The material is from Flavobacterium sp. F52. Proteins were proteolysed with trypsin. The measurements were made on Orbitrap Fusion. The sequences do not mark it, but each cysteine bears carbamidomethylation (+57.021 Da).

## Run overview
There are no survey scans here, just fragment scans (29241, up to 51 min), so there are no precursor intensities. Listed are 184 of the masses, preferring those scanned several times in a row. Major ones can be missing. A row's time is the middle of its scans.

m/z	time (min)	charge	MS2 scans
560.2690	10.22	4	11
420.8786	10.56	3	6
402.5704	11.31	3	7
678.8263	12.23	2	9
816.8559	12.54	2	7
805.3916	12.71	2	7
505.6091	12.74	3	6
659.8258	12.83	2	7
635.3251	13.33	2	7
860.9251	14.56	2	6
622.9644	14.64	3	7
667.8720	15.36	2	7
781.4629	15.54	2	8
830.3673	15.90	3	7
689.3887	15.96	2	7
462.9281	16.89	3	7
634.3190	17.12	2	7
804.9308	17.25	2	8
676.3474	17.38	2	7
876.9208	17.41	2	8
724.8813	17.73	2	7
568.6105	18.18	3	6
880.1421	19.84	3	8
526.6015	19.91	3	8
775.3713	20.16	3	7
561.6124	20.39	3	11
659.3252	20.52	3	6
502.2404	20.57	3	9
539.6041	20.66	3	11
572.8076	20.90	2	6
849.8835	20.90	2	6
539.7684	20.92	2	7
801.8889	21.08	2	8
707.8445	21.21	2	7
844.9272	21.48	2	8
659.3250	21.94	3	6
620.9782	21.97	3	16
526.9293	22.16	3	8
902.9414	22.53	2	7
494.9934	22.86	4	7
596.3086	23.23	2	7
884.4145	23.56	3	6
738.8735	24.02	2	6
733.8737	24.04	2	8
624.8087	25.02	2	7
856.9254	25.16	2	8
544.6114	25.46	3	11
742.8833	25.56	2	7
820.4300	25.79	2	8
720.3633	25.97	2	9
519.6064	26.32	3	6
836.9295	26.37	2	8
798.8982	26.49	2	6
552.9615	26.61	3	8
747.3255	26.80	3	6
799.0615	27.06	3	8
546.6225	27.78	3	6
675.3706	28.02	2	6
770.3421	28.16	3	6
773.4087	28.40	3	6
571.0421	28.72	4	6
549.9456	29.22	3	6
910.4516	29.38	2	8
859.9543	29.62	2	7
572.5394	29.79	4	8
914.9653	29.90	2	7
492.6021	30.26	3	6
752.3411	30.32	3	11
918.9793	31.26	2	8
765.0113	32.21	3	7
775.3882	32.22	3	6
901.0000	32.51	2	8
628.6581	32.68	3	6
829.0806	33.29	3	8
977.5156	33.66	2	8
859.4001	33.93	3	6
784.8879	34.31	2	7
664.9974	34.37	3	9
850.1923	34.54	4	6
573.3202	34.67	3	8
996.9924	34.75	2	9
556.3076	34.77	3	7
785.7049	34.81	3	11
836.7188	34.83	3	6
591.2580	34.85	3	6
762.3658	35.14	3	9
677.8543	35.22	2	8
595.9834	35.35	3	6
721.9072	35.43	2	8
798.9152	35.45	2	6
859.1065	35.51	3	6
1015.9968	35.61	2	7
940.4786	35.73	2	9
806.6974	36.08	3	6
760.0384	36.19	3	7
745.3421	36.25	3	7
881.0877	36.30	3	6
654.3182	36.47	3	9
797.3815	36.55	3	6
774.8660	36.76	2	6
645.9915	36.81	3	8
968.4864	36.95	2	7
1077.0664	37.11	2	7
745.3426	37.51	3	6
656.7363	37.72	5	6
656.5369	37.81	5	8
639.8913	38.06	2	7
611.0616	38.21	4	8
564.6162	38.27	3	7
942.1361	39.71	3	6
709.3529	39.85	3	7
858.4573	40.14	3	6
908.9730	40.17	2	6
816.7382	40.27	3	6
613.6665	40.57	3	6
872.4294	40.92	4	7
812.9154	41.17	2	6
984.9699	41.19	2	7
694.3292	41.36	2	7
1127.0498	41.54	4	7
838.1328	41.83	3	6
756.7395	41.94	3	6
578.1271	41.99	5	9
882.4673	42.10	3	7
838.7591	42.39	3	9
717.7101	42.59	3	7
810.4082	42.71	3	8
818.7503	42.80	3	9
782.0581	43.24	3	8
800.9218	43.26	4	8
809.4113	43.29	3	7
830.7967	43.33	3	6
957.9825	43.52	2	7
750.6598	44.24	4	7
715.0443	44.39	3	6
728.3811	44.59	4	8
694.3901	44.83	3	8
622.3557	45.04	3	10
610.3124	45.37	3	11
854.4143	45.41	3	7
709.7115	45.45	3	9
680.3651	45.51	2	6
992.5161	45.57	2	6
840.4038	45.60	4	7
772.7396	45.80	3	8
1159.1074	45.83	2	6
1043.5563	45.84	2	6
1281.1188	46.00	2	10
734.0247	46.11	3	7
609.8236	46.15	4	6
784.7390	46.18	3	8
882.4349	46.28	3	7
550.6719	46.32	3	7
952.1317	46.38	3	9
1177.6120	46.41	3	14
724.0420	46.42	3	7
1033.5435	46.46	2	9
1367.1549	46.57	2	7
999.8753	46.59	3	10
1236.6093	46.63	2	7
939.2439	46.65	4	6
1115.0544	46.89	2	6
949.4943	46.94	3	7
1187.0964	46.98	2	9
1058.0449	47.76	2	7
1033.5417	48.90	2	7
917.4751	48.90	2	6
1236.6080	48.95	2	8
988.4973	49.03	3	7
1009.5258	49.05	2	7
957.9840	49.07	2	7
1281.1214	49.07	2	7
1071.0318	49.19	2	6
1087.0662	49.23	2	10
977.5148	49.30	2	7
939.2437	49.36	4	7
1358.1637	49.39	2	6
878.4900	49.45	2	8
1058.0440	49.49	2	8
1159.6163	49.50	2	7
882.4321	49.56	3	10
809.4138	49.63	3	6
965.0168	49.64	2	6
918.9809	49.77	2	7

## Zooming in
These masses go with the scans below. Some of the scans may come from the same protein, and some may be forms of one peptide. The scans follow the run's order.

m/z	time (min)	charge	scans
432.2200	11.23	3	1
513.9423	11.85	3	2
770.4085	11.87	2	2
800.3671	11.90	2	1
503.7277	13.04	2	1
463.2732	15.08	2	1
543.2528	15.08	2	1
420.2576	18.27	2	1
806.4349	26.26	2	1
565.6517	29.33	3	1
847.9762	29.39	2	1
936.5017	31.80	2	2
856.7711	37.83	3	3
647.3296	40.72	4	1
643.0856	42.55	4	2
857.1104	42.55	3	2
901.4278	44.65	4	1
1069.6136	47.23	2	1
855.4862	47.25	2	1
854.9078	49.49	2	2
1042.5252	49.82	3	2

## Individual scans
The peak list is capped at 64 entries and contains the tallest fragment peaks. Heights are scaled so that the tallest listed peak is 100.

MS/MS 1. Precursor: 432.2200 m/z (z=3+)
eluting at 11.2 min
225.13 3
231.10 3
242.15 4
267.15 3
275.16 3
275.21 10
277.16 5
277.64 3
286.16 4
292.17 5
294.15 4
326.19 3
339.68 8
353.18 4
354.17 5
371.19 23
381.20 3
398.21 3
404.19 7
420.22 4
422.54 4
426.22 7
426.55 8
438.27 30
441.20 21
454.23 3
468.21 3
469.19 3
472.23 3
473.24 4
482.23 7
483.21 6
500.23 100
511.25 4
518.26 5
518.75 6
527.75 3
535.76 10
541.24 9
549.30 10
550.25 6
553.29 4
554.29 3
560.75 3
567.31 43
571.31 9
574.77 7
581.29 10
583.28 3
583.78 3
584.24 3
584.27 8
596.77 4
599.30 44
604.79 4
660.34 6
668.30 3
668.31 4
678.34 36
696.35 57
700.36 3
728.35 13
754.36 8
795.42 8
Sequences that fit:
1) [Delta:H(2)C(2)]-SKEEVEEYKK (fairly high, 90%)
Protein: Pyruvate dehydrogenase E1 component subunit alpha (pdhA, A0A444W3N6, Flavobacterium anhuiense)
What each peak is: 275.21: y(2), 438.27: y(3), 567.31: y(4), 696.35: y(5), 795.42: y(6), 398.21: y(6)^2, 242.15: b(2), 371.19: b(3), 500.23: b(4), 599.30: b(5), 728.35: b(6), 574.77: b(9)^2, 549.30: y(4)-H2O, 678.34: y(5)-H2O, 339.68: y(5)-H2O^2, 518.26: y(8)-H2O^2, 225.13: b(2)-NH3, 353.18: b(3)-H2O, 354.17: b(3)-NH3, 482.23: b(4)-H2O, 483.21: b(4)-NH3, 581.29: b(5)-H2O, 571.31: a(5), 426.22: p-H2O^3, 292.17: int. YK, 550.25: int. EEYK, 426.55: p-H2O^3 13C

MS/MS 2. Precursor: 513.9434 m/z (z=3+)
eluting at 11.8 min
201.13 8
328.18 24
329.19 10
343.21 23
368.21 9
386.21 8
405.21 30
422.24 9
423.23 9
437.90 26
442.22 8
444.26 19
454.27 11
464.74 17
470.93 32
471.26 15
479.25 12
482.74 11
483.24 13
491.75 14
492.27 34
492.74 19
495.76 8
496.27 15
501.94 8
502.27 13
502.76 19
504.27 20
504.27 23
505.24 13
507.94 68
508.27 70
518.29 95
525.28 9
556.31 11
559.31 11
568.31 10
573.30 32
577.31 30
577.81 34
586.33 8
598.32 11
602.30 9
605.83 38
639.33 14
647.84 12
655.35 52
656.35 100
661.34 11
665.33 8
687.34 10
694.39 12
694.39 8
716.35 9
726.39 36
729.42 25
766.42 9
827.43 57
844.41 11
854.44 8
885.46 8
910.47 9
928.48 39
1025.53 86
Sequences that fit:
1) EVTGKPTTAHITER (high, 99%)
Protein: Helix-turn-helix domain-containing protein (NU08_1955, A0A444VZU1, Flavobacterium anhuiense)
What each peak is: 405.21: y(3), 518.29: y(4), 655.35: y(5), 328.18: y(5)^2, 726.39: y(6), 827.43: y(7), 928.48: y(8), 464.74: y(8)^2, 1025.53: y(9), 577.31: y(10)^2, 605.83: y(11)^2, 656.35: y(12)^2, 437.90: y(12)^3, 885.46: b(9), 568.31: b(11)^2, 910.47: y(8)-H2O, 504.27: y(9)-H2O^2, 647.84: y(12)-NH3^2, 502.76: b(10)-H2O^2, 559.31: b(11)-H2O^2, 201.13: a(2), 507.94: p-H2O^3, 508.27: p-NH3^3, 577.81: y(10)^2 13C

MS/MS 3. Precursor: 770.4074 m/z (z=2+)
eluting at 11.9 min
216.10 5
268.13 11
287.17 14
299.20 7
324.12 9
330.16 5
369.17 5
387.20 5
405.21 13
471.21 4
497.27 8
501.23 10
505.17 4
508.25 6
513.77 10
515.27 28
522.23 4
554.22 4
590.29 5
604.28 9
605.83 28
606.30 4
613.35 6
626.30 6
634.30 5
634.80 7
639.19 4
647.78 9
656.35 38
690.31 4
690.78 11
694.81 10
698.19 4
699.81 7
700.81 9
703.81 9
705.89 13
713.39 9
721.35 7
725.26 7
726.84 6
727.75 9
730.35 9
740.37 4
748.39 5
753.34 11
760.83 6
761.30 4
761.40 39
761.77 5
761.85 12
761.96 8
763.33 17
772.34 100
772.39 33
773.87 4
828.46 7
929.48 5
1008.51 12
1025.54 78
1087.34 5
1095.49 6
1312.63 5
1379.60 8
Same neutral mass as scan 2, in a different charge state and at about the same time. Recurring here: that scan's y(3), y(9), y(11)^2 and y(12)^2.
Sequences that fit:
1) EVTGKPTTAHITER (fairly high, 90%)
Protein: Helix-turn-helix domain-containing protein (NU08_1955, A0A444VZU1, Flavobacterium anhuiense)
What each peak is: 405.21: y(3), 1025.54: y(9), 605.83: y(11)^2, 656.35: y(12)^2, 705.89: y(13)^2, 330.16: b(3), 515.27: b(5), 713.39: b(7), 387.20: y(3)-H2O, 1008.51: y(9)-NH3, 497.27: b(5)-H2O, 761.40: p-H2O^2

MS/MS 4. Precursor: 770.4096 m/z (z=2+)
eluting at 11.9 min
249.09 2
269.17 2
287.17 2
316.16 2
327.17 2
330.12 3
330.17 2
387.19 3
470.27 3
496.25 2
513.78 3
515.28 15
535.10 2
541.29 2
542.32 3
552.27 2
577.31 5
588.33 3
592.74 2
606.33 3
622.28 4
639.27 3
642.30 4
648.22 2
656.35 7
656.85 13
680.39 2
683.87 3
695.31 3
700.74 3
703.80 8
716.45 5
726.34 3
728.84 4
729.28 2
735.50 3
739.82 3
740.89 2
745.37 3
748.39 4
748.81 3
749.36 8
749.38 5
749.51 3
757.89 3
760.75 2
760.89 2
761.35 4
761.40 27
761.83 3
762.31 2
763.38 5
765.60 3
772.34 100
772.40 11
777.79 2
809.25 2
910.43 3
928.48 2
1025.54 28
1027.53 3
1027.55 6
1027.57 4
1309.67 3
The same neutral mass as scan 2, at another charge and at about the same time. Shared peaks include scan 2's y(8), y(9) and y(12)^2.
Sequences that fit:
1) EVTGKPTTAHITER (fairly high, 90%)
Protein: Helix-turn-helix domain-containing protein (NU08_1955, A0A444VZU1, Flavobacterium anhuiense)
What each peak is: 928.48: y(8), 1025.54: y(9), 656.35: y(12)^2, 330.17: b(3), 387.19: b(4), 515.28: b(5), 761.40: p-H2O^2

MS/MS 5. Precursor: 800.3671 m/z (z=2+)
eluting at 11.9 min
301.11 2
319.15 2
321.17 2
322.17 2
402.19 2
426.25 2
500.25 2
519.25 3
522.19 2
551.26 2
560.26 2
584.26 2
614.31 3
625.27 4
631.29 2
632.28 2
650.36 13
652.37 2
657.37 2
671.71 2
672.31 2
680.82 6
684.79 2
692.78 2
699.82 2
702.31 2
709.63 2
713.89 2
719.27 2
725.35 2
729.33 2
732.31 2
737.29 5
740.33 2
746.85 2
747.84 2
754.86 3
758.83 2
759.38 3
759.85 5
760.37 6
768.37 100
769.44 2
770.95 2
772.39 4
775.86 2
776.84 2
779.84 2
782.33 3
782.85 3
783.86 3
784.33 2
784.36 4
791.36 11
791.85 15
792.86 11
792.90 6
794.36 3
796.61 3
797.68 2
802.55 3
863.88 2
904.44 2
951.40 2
Sequences that fit:
1) YRGHSM[Oxidation]SDAQLYR (low, 60%)
Protein: Pyruvate dehydrogenase E1 component subunit alpha (pdhA, A0A444W3N6, Flavobacterium anhuiense), if the peptide is right
What each peak is: 650.36: y(5), 632.28: y(11)-NH3^2, 584.26: b(5)-NH3, 768.37: p-CH4SO^2, 791.36: p-H2O^2, 791.85: p-NH3^2

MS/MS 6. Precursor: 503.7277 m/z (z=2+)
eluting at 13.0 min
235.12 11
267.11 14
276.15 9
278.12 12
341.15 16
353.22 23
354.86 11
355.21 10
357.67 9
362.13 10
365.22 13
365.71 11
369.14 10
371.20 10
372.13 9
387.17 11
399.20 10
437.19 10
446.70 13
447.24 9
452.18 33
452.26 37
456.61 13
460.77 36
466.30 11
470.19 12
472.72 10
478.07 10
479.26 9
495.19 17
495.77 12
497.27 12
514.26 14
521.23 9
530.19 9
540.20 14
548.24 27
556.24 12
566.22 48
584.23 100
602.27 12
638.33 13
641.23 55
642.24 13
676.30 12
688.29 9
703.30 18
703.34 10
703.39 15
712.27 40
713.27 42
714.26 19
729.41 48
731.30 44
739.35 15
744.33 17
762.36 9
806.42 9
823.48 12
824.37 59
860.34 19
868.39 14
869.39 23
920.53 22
Sequences that fit:
1) HEMENAFK at M+1 (low, 40%)
What each peak is: 365.22: y(3), 479.26: y(4), 739.35: y(6), 868.39: y(7), 267.11: b(2), 641.23: b(5), 712.27: b(6), 713.27: b(6) 13C, 869.39: y(7) 13C

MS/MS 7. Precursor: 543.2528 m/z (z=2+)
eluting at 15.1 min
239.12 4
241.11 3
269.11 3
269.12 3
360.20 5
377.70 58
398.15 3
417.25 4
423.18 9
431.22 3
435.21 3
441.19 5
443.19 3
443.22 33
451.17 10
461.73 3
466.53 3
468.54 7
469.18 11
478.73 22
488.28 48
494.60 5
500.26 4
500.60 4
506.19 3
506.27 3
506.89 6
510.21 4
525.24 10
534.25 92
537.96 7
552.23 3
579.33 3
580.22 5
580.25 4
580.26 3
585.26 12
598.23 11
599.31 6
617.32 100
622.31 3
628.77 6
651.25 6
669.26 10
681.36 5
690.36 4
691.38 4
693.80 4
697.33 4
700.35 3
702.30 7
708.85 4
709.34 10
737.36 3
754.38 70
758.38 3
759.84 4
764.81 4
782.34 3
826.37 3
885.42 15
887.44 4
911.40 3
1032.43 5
Sequences that fit:
1) EAMHEAIER (high, 99%)
Protein: Pyruvate dehydrogenase E1 component subunit alpha (pdhA, A0A444W3N6, Flavobacterium anhuiense)
What each peak is: 417.25: y(3), 488.28: y(4), 617.32: y(5), 754.38: y(6), 377.70: y(6)^2, 885.42: y(7), 443.22: y(7)^2, 478.73: y(8)^2, 469.18: b(4), 598.23: b(5), 669.26: b(6), 782.34: b(7), 911.40: b(8), 599.31: y(5)-H2O, 737.36: y(6)-NH3, 451.17: b(4)-H2O, 580.22: b(5)-H2O, 651.25: b(6)-H2O, 441.19: a(4), 534.25: p-H2O^2, 241.11: int. MH-CO, 269.11: int. MH, 398.15: int. MHE

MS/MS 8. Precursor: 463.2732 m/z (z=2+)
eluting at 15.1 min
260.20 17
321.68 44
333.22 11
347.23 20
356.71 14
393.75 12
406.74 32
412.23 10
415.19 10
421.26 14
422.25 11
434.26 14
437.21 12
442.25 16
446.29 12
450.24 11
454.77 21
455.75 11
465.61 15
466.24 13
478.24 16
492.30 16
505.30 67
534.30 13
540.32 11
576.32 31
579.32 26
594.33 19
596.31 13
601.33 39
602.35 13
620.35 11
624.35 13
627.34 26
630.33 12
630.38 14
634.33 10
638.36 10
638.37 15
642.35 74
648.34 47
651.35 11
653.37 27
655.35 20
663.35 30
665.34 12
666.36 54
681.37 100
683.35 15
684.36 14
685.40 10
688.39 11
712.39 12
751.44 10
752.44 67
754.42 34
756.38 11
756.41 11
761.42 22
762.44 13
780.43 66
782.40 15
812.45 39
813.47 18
Sequences that fit:
1) LGLHASSIK (high, 99%)
What each peak is: 260.20: y(2), 347.23: y(3), 434.26: y(4), 505.30: y(5), 642.35: y(6), 321.68: y(6)^2, 812.45: y(8), 406.74: y(8)^2, 421.26: b(4), 492.30: b(5), 579.32: b(6), 666.36: b(7), 624.35: y(6)-H2O, 648.34: b(7)-H2O, 761.42: b(8)-H2O, 454.77: p-NH3^2

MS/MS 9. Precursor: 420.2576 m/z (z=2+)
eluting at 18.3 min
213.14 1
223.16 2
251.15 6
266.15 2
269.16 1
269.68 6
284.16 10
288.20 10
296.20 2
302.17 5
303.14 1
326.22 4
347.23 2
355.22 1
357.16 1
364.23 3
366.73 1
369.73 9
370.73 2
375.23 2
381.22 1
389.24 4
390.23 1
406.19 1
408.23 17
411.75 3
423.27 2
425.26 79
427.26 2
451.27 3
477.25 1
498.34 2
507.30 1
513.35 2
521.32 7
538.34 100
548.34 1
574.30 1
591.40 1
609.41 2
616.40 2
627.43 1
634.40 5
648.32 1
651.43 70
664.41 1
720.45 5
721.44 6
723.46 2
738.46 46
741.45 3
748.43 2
Sequences that fit:
1) TSLIHIR (high, 99%)
What each peak is: 288.20: y(2), 425.26: y(3), 538.34: y(4), 269.68: y(4)^2, 651.43: y(5), 326.22: y(5)^2, 738.46: y(6), 369.73: y(6)^2, 302.17: b(3), 408.23: y(3)-NH3, 521.32: y(4)-NH3, 634.40: y(5)-NH3, 720.45: y(6)-H2O, 721.44: y(6)-NH3, 284.16: b(3)-H2O, 411.75: p-NH3^2, 251.15: int. IH, 364.23: int. LIH, 451.27: int. SLIH

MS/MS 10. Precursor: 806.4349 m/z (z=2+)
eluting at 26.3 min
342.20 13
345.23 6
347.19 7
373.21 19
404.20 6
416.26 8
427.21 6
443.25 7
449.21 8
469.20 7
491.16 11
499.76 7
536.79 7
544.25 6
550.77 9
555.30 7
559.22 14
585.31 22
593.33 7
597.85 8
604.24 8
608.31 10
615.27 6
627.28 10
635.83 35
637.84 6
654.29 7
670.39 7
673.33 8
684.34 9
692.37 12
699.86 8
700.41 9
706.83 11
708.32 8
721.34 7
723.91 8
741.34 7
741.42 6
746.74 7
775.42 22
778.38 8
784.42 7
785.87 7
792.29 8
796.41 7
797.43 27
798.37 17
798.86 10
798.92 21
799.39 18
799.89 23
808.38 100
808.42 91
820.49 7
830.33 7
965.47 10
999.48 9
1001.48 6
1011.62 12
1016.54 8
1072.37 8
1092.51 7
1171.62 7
Sequences that fit:
1) DIITPDKENAVALGR (high, 99%)
What each peak is: 345.23: y(3), 416.26: y(4), 700.41: y(7), 536.79: y(10)^2, 585.31: y(11)^2, 635.83: y(12)^2, 692.37: y(13)^2, 342.20: b(3), 443.25: b(4), 797.43: p-H2O^2

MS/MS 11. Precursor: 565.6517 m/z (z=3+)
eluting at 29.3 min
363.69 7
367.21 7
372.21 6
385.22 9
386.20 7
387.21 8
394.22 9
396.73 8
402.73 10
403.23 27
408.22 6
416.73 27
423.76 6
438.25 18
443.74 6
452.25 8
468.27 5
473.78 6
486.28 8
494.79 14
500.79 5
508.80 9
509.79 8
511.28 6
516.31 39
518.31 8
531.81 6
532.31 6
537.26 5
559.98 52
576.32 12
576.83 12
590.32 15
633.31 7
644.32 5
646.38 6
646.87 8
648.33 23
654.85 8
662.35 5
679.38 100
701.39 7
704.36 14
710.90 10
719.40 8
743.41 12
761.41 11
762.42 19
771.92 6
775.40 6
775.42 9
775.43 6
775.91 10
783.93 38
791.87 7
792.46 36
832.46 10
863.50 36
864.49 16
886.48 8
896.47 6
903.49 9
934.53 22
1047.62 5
Sequences that fit:
1) KFEDKLAALYIQQK (high, 99%)
Protein: Pyruvate dehydrogenase E1 component subunit alpha (pdhA, A0A444W3N6, Flavobacterium anhuiense)
What each peak is: 403.23: y(3), 516.31: y(4), 679.38: y(5), 792.46: y(6), 396.73: y(6)^2, 863.50: y(7), 934.53: y(8), 1047.62: y(9), 783.93: y(13)^2, 648.33: b(5), 761.41: b(6), 832.46: b(7), 416.73: b(7)^2, 903.49: b(8), 452.25: b(8)^2, 508.80: b(9)^2, 590.32: b(10)^2, 646.87: b(11)^2, 710.90: b(12)^2, 385.22: y(3)-H2O, 386.20: y(3)-NH3, 662.35: y(5)-NH3, 775.43: y(6)-NH3, 701.39: y(12)-H2O^2, 775.42: y(13)-NH3^2, 387.21: b(3)-H2O, 743.41: b(6)-H2O, 372.21: b(6)-H2O^2, 408.22: b(7)-NH3^2, 443.74: b(8)-NH3^2, 559.98: p-NH3^3

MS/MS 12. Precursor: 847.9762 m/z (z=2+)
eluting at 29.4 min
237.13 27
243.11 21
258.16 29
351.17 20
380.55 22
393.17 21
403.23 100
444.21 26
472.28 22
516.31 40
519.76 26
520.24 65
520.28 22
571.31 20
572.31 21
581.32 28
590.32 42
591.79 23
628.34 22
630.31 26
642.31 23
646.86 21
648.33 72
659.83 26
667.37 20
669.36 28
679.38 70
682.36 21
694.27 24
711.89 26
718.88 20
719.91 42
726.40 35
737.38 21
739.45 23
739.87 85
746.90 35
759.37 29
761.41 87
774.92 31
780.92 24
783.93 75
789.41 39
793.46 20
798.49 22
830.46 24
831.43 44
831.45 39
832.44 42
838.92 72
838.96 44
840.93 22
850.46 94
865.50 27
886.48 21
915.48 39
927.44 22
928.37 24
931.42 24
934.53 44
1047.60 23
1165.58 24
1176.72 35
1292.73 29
Same neutral mass as scan 11, at another charge and at about the same time. Recurring here: that scan's b(10)^2, b(11)^2, y(3), y(4), y(5), y(8), y(9) and y(13)^2.
Sequences that fit:
1) KFEDKLAALYIQQK (high, 99%)
Protein: Pyruvate dehydrogenase E1 component subunit alpha (pdhA, A0A444W3N6, Flavobacterium anhuiense)
What each peak is: 403.23: y(3), 516.31: y(4), 679.38: y(5), 934.53: y(8), 1047.60: y(9), 783.93: y(13)^2, 520.24: b(4), 648.33: b(5), 761.41: b(6), 832.44: b(7), 590.32: b(10)^2, 1292.73: b(11), 646.86: b(11)^2, 774.92: b(13)^2, 258.16: b(2)-H2O, 886.48: b(8)-NH3, 581.32: b(10)-H2O^2, 838.96: p-H2O^2

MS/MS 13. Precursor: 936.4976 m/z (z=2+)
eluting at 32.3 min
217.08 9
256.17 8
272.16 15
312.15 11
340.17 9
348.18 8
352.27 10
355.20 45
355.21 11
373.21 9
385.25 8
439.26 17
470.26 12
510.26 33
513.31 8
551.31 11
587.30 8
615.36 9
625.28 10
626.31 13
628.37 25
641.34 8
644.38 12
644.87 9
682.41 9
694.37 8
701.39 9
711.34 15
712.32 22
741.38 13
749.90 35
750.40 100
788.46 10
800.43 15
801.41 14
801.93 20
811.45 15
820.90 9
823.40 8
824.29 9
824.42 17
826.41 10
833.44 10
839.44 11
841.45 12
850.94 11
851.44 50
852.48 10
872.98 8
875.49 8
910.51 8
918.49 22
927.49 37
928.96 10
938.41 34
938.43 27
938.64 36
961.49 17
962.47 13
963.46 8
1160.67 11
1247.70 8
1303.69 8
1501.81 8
Sequences that fit:
1) AVTTPVIEVHISNTYAR at M+1 (medium, 75%)
2) AVTTPVIEVHISN[Deamidated]TYAR (very low, 15%)
The 1 Da shift has two readings: isotope or deamidation.
Protein: 3-dehydroquinate dehydratase (aroQ, A0A1G5JFZ9, Flavobacterium anhuiense)
What each peak is (best match): 510.26: y(4), 711.34: y(6), 824.42: y(7), 961.49: y(8), 701.39: y(12)^2, 749.90: y(13)^2, 800.43: y(14)^2, 850.94: y(15)^2, 272.16: b(3), 373.21: b(4), 470.26: b(5), 682.41: b(7), 811.45: b(8), 910.51: b(9), 1160.67: b(11), 1247.70: b(12), 741.38: y(13)-NH3^2, 355.20: b(4)-H2O, 551.31: b(6)-H2O, 615.36: b(12)-H2O^2, 927.49: p-NH3^2, 439.26: int. PVIE, 750.40: y(13)^2 13C, 851.44: y(15)^2 13C

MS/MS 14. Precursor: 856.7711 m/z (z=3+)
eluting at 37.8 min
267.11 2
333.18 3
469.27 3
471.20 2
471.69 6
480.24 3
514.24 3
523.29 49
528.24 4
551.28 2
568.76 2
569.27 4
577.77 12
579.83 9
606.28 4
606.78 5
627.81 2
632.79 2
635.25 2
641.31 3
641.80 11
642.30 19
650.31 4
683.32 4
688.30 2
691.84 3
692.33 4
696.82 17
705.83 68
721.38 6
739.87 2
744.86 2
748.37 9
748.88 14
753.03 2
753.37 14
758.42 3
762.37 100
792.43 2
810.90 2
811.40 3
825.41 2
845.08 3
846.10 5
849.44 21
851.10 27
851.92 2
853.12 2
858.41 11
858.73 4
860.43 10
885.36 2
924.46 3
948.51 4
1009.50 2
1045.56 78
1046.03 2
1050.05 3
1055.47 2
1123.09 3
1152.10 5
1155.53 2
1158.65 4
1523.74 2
Sequences that fit:
1) EHGFYGGHGIVGAQIPVGAGIAFADK (high, 99%)
Protein: Pyruvate dehydrogenase E1 component subunit alpha (pdhA, A0A444W3N6, Flavobacterium anhuiense)
What each peak is: 333.18: y(3), 480.24: y(4), 551.28: y(5), 721.38: y(7), 792.43: y(8), 849.44: y(9), 948.51: y(10), 1045.56: y(11), 523.29: y(11)^2, 1158.65: y(12), 579.83: y(12)^2, 1123.09: y(23)^2, 267.11: b(2), 471.20: b(4), 885.36: b(8), 471.69: b(9)^2, 1055.47: b(10), 528.24: b(10)^2, 577.77: b(11)^2, 606.28: b(12)^2, 641.80: b(13)^2, 705.83: b(14)^2, 1523.74: b(15), 762.37: b(15)^2, 810.90: b(16)^2, 860.43: b(17)^2, 924.46: b(19)^2, 1009.50: b(21)^2, 568.76: b(11)-H2O^2, 632.79: b(13)-H2O^2, 696.82: b(14)-H2O^2, 753.37: b(15)-H2O^2, 851.92: b(17)-NH3^2, 851.10: p-NH3^3, 606.78: b(12)^2 13C, 811.40: b(16)^2 13C

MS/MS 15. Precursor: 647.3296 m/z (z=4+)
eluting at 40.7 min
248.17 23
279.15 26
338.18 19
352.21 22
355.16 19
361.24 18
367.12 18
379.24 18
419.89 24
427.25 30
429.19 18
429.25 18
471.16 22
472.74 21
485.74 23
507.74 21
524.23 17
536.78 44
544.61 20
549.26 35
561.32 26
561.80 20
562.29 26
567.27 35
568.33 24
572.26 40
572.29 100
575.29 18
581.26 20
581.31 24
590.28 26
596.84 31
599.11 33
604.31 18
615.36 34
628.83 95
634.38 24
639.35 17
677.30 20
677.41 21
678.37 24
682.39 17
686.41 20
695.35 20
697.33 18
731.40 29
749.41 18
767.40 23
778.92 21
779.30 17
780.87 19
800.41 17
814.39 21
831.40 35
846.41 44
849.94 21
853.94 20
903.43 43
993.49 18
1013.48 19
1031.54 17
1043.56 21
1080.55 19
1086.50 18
Sequences that fit:
1) GFLHLYN[Deamidated]GQEAVLAGALHAM[Oxidation]DLTK (fairly high, 85%)
Protein: Pyruvate dehydrogenase E1 component subunit alpha (pdhA, A0A444W3N6, Flavobacterium anhuiense)
What each peak is: 831.40: y(7), 472.74: y(8)^2, 536.78: y(10)^2, 572.29: y(11)^2, 628.83: y(12)^2, 678.37: y(13)^2, 568.33: b(5), 846.41: b(7), 903.43: b(8), 767.40: y(7)-CH4SO, 596.84: y(12)-CH4SO^2, 1013.48: b(9)-H2O, 507.74: b(9)-NH3^2, 572.26: b(10)-NH3^2

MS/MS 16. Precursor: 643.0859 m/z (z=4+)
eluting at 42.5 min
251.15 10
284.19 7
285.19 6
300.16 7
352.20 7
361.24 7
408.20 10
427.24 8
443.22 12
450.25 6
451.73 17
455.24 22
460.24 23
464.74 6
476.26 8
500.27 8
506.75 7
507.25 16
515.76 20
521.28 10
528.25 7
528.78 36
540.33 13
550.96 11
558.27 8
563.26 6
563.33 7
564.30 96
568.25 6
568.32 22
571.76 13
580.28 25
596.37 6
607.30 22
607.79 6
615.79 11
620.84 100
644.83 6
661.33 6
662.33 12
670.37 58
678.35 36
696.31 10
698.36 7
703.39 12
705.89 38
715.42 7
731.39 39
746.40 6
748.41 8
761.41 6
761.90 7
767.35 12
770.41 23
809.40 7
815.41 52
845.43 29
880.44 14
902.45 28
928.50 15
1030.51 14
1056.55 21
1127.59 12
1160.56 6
Sequences that fit:
1) GFLHLYNGQEAVLAGALHAMDLTK (high, 99%)
Protein: Pyruvate dehydrogenase E1 component subunit alpha (pdhA, A0A444W3N6, Flavobacterium anhuiense)
What each peak is: 361.24: y(3), 476.26: y(4), 607.30: y(5), 678.35: y(6), 815.41: y(7), 408.20: y(7)^2, 928.50: y(8), 464.74: y(8)^2, 500.27: y(9)^2, 1056.55: y(10), 528.78: y(10)^2, 1127.59: y(11), 564.30: y(11)^2, 620.84: y(12)^2, 670.37: y(13)^2, 705.89: y(14)^2, 770.41: y(15)^2, 455.24: b(4), 568.32: b(5), 731.39: b(6), 845.43: b(7), 902.45: b(8), 451.73: b(8)^2, 1030.51: b(9), 515.76: b(9)^2, 580.28: b(10)^2, 615.79: b(11)^2, 661.33: y(6)-NH3, 761.41: y(15)-H2O^2, 761.90: y(15)-NH3^2, 443.22: b(8)-NH3^2, 506.75: b(9)-H2O^2, 507.25: b(9)-NH3^2, 571.76: b(10)-NH3^2, 427.24: a(4), 540.33: a(5), 703.39: a(6), 251.15: int. LH, 284.19: int. AVL, 300.16: int. EAV, 528.25: int. HLYN

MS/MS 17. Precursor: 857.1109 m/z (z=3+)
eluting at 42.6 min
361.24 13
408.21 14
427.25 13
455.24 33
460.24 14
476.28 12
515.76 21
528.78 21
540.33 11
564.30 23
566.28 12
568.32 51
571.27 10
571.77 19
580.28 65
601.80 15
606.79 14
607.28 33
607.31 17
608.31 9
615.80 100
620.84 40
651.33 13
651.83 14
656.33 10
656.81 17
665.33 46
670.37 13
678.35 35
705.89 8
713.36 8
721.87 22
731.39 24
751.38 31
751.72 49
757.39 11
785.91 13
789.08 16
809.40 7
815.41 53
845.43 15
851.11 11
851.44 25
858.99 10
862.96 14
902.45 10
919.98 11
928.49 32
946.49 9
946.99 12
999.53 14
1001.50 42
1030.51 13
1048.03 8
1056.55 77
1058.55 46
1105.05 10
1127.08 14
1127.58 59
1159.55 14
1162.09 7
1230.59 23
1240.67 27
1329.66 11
Same neutral mass as scan 16, at another charge and at about the same time. Shared peaks include scan 16's y(8), y(10), y(10)^2, y(11), y(11)^2, y(12)^2, y(13)^2 and y(14)^2.
Sequences that fit:
1) GFLHLYNGQEAVLAGALHAMDLTK (high, 99%)
Protein: Pyruvate dehydrogenase E1 component subunit alpha (pdhA, A0A444W3N6, Flavobacterium anhuiense)
What each peak is: 361.24: y(3), 607.31: y(5), 678.35: y(6), 815.41: y(7), 408.21: y(7)^2, 928.49: y(8), 999.53: y(9), 1056.55: y(10), 528.78: y(10)^2, 1127.58: y(11), 564.30: y(11)^2, 1240.67: y(12), 620.84: y(12)^2, 670.37: y(13)^2, 705.89: y(14)^2, 862.96: y(17)^2, 919.98: y(18)^2, 1001.50: y(19)^2, 751.38: y(21)^3, 789.08: y(22)^3, 455.24: b(4), 568.32: b(5), 731.39: b(6), 845.43: b(7), 902.45: b(8), 1030.51: b(9), 515.76: b(9)^2, 1159.55: b(10), 580.28: b(10)^2, 1230.59: b(11), 615.80: b(11)^2, 1329.66: b(12), 665.33: b(12)^2, 721.87: b(13)^2, 757.39: b(14)^2, 785.91: b(15)^2, 946.49: b(18)^2, 1105.05: b(21)^2, 571.27: b(10)-H2O^2, 571.77: b(10)-NH3^2, 606.79: b(11)-H2O^2, 607.28: b(11)-NH3^2, 656.33: b(12)-H2O^2, 656.81: b(12)-NH3^2, 713.36: b(13)-NH3^2, 427.25: a(4), 540.33: a(5), 851.11: p-H2O^3, 851.44: p-NH3^3, 751.72: y(21)^3 13C, 946.99: b(18)^2 13C

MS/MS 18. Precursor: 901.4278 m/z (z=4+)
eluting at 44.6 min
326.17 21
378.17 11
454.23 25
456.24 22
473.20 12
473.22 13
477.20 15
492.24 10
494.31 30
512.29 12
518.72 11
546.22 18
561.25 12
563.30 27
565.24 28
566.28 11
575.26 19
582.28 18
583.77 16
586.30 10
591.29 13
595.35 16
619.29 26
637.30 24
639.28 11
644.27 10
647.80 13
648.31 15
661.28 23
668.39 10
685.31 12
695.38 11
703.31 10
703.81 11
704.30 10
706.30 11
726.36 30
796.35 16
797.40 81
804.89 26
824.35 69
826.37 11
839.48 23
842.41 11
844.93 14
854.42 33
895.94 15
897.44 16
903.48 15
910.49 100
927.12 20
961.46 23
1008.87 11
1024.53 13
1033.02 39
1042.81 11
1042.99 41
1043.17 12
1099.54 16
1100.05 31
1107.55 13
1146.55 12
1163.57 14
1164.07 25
Sequences that fit:
1) FAEESPYPDLQQLYDVVYAQEDYPFTPHKL (fairly high, 90%)
Protein: Pyruvate dehydrogenase E1 component subunit alpha (pdhA, A0A444W3N6, Flavobacterium anhuiense)
What each peak is: 494.31: y(4), 595.35: y(5), 839.48: y(7), 804.89: y(13)^2, 854.42: y(14)^2, 961.46: y(16)^2, 1042.99: y(17)^2, 1099.54: y(18)^2, 1163.57: y(19)^2, 927.12: y(23)^3, 477.20: b(4), 661.28: b(6), 824.35: b(7), 546.22: b(5)-H2O, 796.35: a(7), 326.17: int. PDL, 454.23: int. PDLQ, 473.20: int. PYPD, 582.28: int. PDLQQ, 1100.05: y(18)^2 13C, 1164.07: y(19)^2 13C
Further peaks fit a co-eluting peptide: AVMTSFPQLSTGDIDNIIAYTSEVK/3 at m/z 900.79, with 637.30: b(6), 726.36: y(6), 797.40: y(7), 910.49: y(8)

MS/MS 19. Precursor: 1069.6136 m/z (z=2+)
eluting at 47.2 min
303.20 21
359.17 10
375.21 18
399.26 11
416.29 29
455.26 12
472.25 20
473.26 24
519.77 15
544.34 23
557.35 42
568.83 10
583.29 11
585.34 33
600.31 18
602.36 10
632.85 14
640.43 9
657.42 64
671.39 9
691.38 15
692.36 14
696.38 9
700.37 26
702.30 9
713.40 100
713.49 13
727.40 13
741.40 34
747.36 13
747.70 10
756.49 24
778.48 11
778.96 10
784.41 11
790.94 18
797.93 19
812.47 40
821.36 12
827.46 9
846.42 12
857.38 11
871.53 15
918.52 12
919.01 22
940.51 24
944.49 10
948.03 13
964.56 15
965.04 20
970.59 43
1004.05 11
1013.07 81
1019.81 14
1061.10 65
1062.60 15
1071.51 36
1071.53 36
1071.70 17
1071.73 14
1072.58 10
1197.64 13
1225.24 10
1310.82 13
Sequences that fit:
1) IPFNLQVQDLVDVLQIGVK (high, 99%)
Protein: Biopolymer transport protein ExbD (BB050_02063, A0A1G5KQ30, Flavobacterium anhuiense)
What each peak is: 303.20: y(3), 416.29: y(4), 544.34: y(5), 657.42: y(6), 756.49: y(7), 871.53: y(8), 970.59: y(9), 964.56: y(17)^2, 1013.07: y(18)^2, 472.25: b(4), 585.34: b(5), 713.40: b(6), 812.47: b(7), 940.51: b(8), 399.26: y(4)-NH3, 1004.05: y(18)-H2O^2, 696.38: b(6)-NH3, 557.35: a(5), 1061.10: p-NH3^2, 359.17: int. PFN, 455.26: int. NLQV, 600.31: int. PFNLQ

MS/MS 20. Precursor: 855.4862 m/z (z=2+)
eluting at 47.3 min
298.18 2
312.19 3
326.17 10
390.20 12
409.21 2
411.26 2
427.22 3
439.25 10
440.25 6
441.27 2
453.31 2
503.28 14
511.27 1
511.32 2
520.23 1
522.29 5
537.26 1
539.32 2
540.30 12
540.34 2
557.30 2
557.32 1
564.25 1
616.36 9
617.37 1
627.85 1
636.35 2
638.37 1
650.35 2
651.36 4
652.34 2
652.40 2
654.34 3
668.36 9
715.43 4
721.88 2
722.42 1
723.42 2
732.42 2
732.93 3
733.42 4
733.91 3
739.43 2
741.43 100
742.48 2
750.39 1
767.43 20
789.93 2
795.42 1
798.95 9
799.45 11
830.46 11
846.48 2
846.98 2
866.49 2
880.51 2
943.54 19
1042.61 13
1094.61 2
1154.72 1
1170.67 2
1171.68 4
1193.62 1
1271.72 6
Sequences that fit:
1) IDPITQVLDVILDQK (high, 99%)
Protein: Pyruvate dehydrogenase E1 component subunit alpha (pdhA, A0A444W3N6, Flavobacterium anhuiense)
What each peak is: 390.20: y(3), 503.28: y(4), 616.36: y(5), 715.43: y(6), 830.46: y(7), 943.54: y(8), 1042.61: y(9), 1170.67: y(10), 1271.72: y(11), 636.35: y(11)^2, 741.43: y(13)^2, 798.95: y(14)^2, 326.17: b(3), 439.25: b(4), 540.30: b(5), 668.36: b(6), 767.43: b(7), 880.51: b(8), 1094.61: b(10), 627.85: y(11)-NH3^2, 732.42: y(13)-H2O^2, 732.93: y(13)-NH3^2, 789.93: y(14)-H2O^2, 522.29: b(5)-H2O, 650.35: b(6)-H2O, 298.18: a(3), 411.26: a(4), 739.43: a(7), 846.48: p-H2O^2, 846.98: p-NH3^2, 312.19: int. PIT, 427.22: int. DPIT, 440.25: int. PITQ, 441.27: int. LDVI, 539.32: int. PITQV, 652.40: int. PITQVL, 733.42: y(13)-NH3^2 13C, 799.45: y(14)^2 13C

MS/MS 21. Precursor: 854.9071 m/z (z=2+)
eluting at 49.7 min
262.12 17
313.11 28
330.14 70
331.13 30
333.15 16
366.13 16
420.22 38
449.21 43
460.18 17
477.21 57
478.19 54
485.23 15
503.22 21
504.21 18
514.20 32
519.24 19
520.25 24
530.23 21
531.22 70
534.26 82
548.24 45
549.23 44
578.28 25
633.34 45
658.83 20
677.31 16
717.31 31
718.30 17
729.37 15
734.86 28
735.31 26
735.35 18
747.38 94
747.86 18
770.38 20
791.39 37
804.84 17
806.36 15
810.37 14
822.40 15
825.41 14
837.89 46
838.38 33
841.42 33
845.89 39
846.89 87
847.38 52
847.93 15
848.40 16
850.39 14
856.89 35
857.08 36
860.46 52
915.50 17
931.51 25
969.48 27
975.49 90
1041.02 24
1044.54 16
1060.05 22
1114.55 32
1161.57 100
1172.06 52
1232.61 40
Sequences that fit:
1) TNNFAWDINVNWSK (high, 99%)
What each peak is: 420.22: y(3), 534.26: y(4), 633.34: y(5), 747.38: y(6), 860.46: y(7), 975.49: y(8), 1161.57: y(9), 1232.61: y(10), 330.14: b(3), 477.21: b(4), 548.24: b(5), 729.37: y(6)-H2O, 313.11: b(3)-NH3, 460.18: b(4)-NH3, 530.23: b(5)-H2O, 531.22: b(5)-NH3, 717.31: b(6)-NH3, 449.21: a(4), 520.25: a(5), 333.15: int. NFA, 519.24: int. NFAW
Further peaks fit a co-eluting peptide: YSDVLLMAAELGSGNAQAYFDAVR/3 at m/z 854.42, with 366.13: b(3), 578.28: b(5), 770.38: y(6), 822.40: b(7), 841.42: y(7), 969.48: y(8)

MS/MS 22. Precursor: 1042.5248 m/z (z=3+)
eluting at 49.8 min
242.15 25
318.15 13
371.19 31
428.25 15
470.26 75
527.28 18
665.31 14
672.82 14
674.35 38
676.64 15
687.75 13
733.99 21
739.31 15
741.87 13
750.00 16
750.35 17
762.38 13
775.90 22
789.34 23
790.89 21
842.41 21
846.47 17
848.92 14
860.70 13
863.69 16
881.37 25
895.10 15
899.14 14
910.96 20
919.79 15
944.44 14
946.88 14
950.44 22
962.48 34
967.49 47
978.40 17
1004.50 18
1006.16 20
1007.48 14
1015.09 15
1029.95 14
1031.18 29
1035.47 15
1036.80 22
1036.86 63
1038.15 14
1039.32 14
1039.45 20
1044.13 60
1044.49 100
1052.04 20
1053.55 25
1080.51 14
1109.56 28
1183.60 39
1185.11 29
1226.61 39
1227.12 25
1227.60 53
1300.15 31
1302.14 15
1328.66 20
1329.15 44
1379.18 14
Sequences that fit:
1) IQEVGFSFDGIILNAGAYTHTSIGLGDAMK (fairly high, 90%)
Protein: 3-dehydroquinate dehydratase (aroQ, A0A1G5JFZ9, Flavobacterium anhuiense)
What each peak is: 1052.04: y(21)^2, 1109.56: y(22)^2, 1226.61: y(24)^2, 1300.15: y(25)^2, 1328.66: y(26)^2, 242.15: b(2), 371.19: b(3), 470.26: b(4), 527.28: b(5), 674.35: b(6), 1080.51: b(10), 1036.86: p-NH3^3, 1329.15: y(26)^2 13C

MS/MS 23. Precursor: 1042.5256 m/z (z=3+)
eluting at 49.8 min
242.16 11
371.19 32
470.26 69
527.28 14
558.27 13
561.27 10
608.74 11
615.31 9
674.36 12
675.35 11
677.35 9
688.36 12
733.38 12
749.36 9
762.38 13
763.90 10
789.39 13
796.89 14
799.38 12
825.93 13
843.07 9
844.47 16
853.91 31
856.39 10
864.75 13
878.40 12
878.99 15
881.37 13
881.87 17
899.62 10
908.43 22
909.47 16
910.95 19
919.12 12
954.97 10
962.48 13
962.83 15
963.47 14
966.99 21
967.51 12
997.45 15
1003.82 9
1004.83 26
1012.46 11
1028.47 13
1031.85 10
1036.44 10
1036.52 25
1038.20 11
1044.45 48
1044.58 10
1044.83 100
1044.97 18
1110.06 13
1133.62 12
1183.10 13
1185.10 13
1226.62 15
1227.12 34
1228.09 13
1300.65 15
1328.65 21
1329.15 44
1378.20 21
The same precursor as scan 22 and at about the same time. Recurring here: that scan's b(3), b(4), b(5), b(6), y(24)^2 and y(26)^2.
Sequences that fit:
1) IQEVGFSFDGIILNAGAYTHTSIGLGDAMK (fairly high, 90%)
Protein: 3-dehydroquinate dehydratase (aroQ, A0A1G5JFZ9, Flavobacterium anhuiense)
What each peak is: 796.89: y(16)^2, 853.91: y(17)^2, 966.99: y(19)^2, 1183.10: y(23)^2, 1226.62: y(24)^2, 1328.65: y(26)^2, 1378.20: y(27)^2, 919.12: y(27)^3, 1004.83: y(29)^3, 371.19: b(3), 470.26: b(4), 527.28: b(5), 674.36: b(6), 1036.52: p-H2O^3, 1227.12: y(24)^2 13C, 1329.15: y(26)^2 13C

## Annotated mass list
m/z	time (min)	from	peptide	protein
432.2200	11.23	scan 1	[Delta:H(2)C(2)]-SKEEVEEYKK	pdhA
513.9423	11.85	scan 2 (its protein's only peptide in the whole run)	EVTGKPTTAHITER	Helix-turn-helix domain-containing protein (A0A444VZU1) (rests on one peptide)
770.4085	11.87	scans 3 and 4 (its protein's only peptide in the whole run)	EVTGKPTTAHITER	Helix-turn-helix domain-containing protein (A0A444VZU1) (rests on one peptide)
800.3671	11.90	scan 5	YRGHSM[Oxidation]SDAQLYR (uncertain)	pdhA, if the peptide is right
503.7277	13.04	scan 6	HEMENAFK at M+1 (only a guess)	-
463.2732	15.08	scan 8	LGLHASSIK	-
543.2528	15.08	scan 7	EAMHEAIER	pdhA
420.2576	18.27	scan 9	TSLIHIR	-
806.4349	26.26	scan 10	DIITPDKENAVALGR	-
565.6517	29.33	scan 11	KFEDKLAALYIQQK	pdhA
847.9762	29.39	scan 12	KFEDKLAALYIQQK	pdhA
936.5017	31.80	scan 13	AVTTPVIEVHISNTYAR at M+1 (uncertain)	aroQ
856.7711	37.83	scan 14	EHGFYGGHGIVGAQIPVGAGIAFADK	pdhA
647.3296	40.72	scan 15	GFLHLYN[Deamidated]GQEAVLAGALHAM[Oxidation]DLTK	pdhA
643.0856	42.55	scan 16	GFLHLYNGQEAVLAGALHAMDLTK	pdhA
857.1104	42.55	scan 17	GFLHLYNGQEAVLAGALHAMDLTK	pdhA
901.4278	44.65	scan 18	FAEESPYPDLQQLYDVVYAQEDYPFTPHKL	pdhA
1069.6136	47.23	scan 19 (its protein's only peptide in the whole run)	IPFNLQVQDLVDVLQIGVK	Biopolymer transport protein ExbD (A0A1G5KQ30) (rests on one peptide)
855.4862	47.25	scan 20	IDPITQVLDVILDQK	pdhA
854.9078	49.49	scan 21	TNNFAWDINVNWSK	-
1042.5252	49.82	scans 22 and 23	IQEVGFSFDGIILNAGAYTHTSIGLGDAMK	aroQ

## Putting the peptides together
- Scans 1, 7, 11, 12, 14, 15, 16, 17, 18 and 20: 7 peptides of Pyruvate dehydrogenase E1 component subunit alpha (pdhA, A0A444W3N6, Flavobacterium anhuiense). These scans cover residues 21-34, 37-60, 108-133, 217-225, 255-279 and 303-332 of its 332 residues. Scan 5 may belong here too.
- Scans 13, 22 and 23: 2 peptides of 3-dehydroquinate dehydratase (aroQ, A0A1G5JFZ9, Flavobacterium anhuiense). These scans cover residues 58-104 of its 137 residues.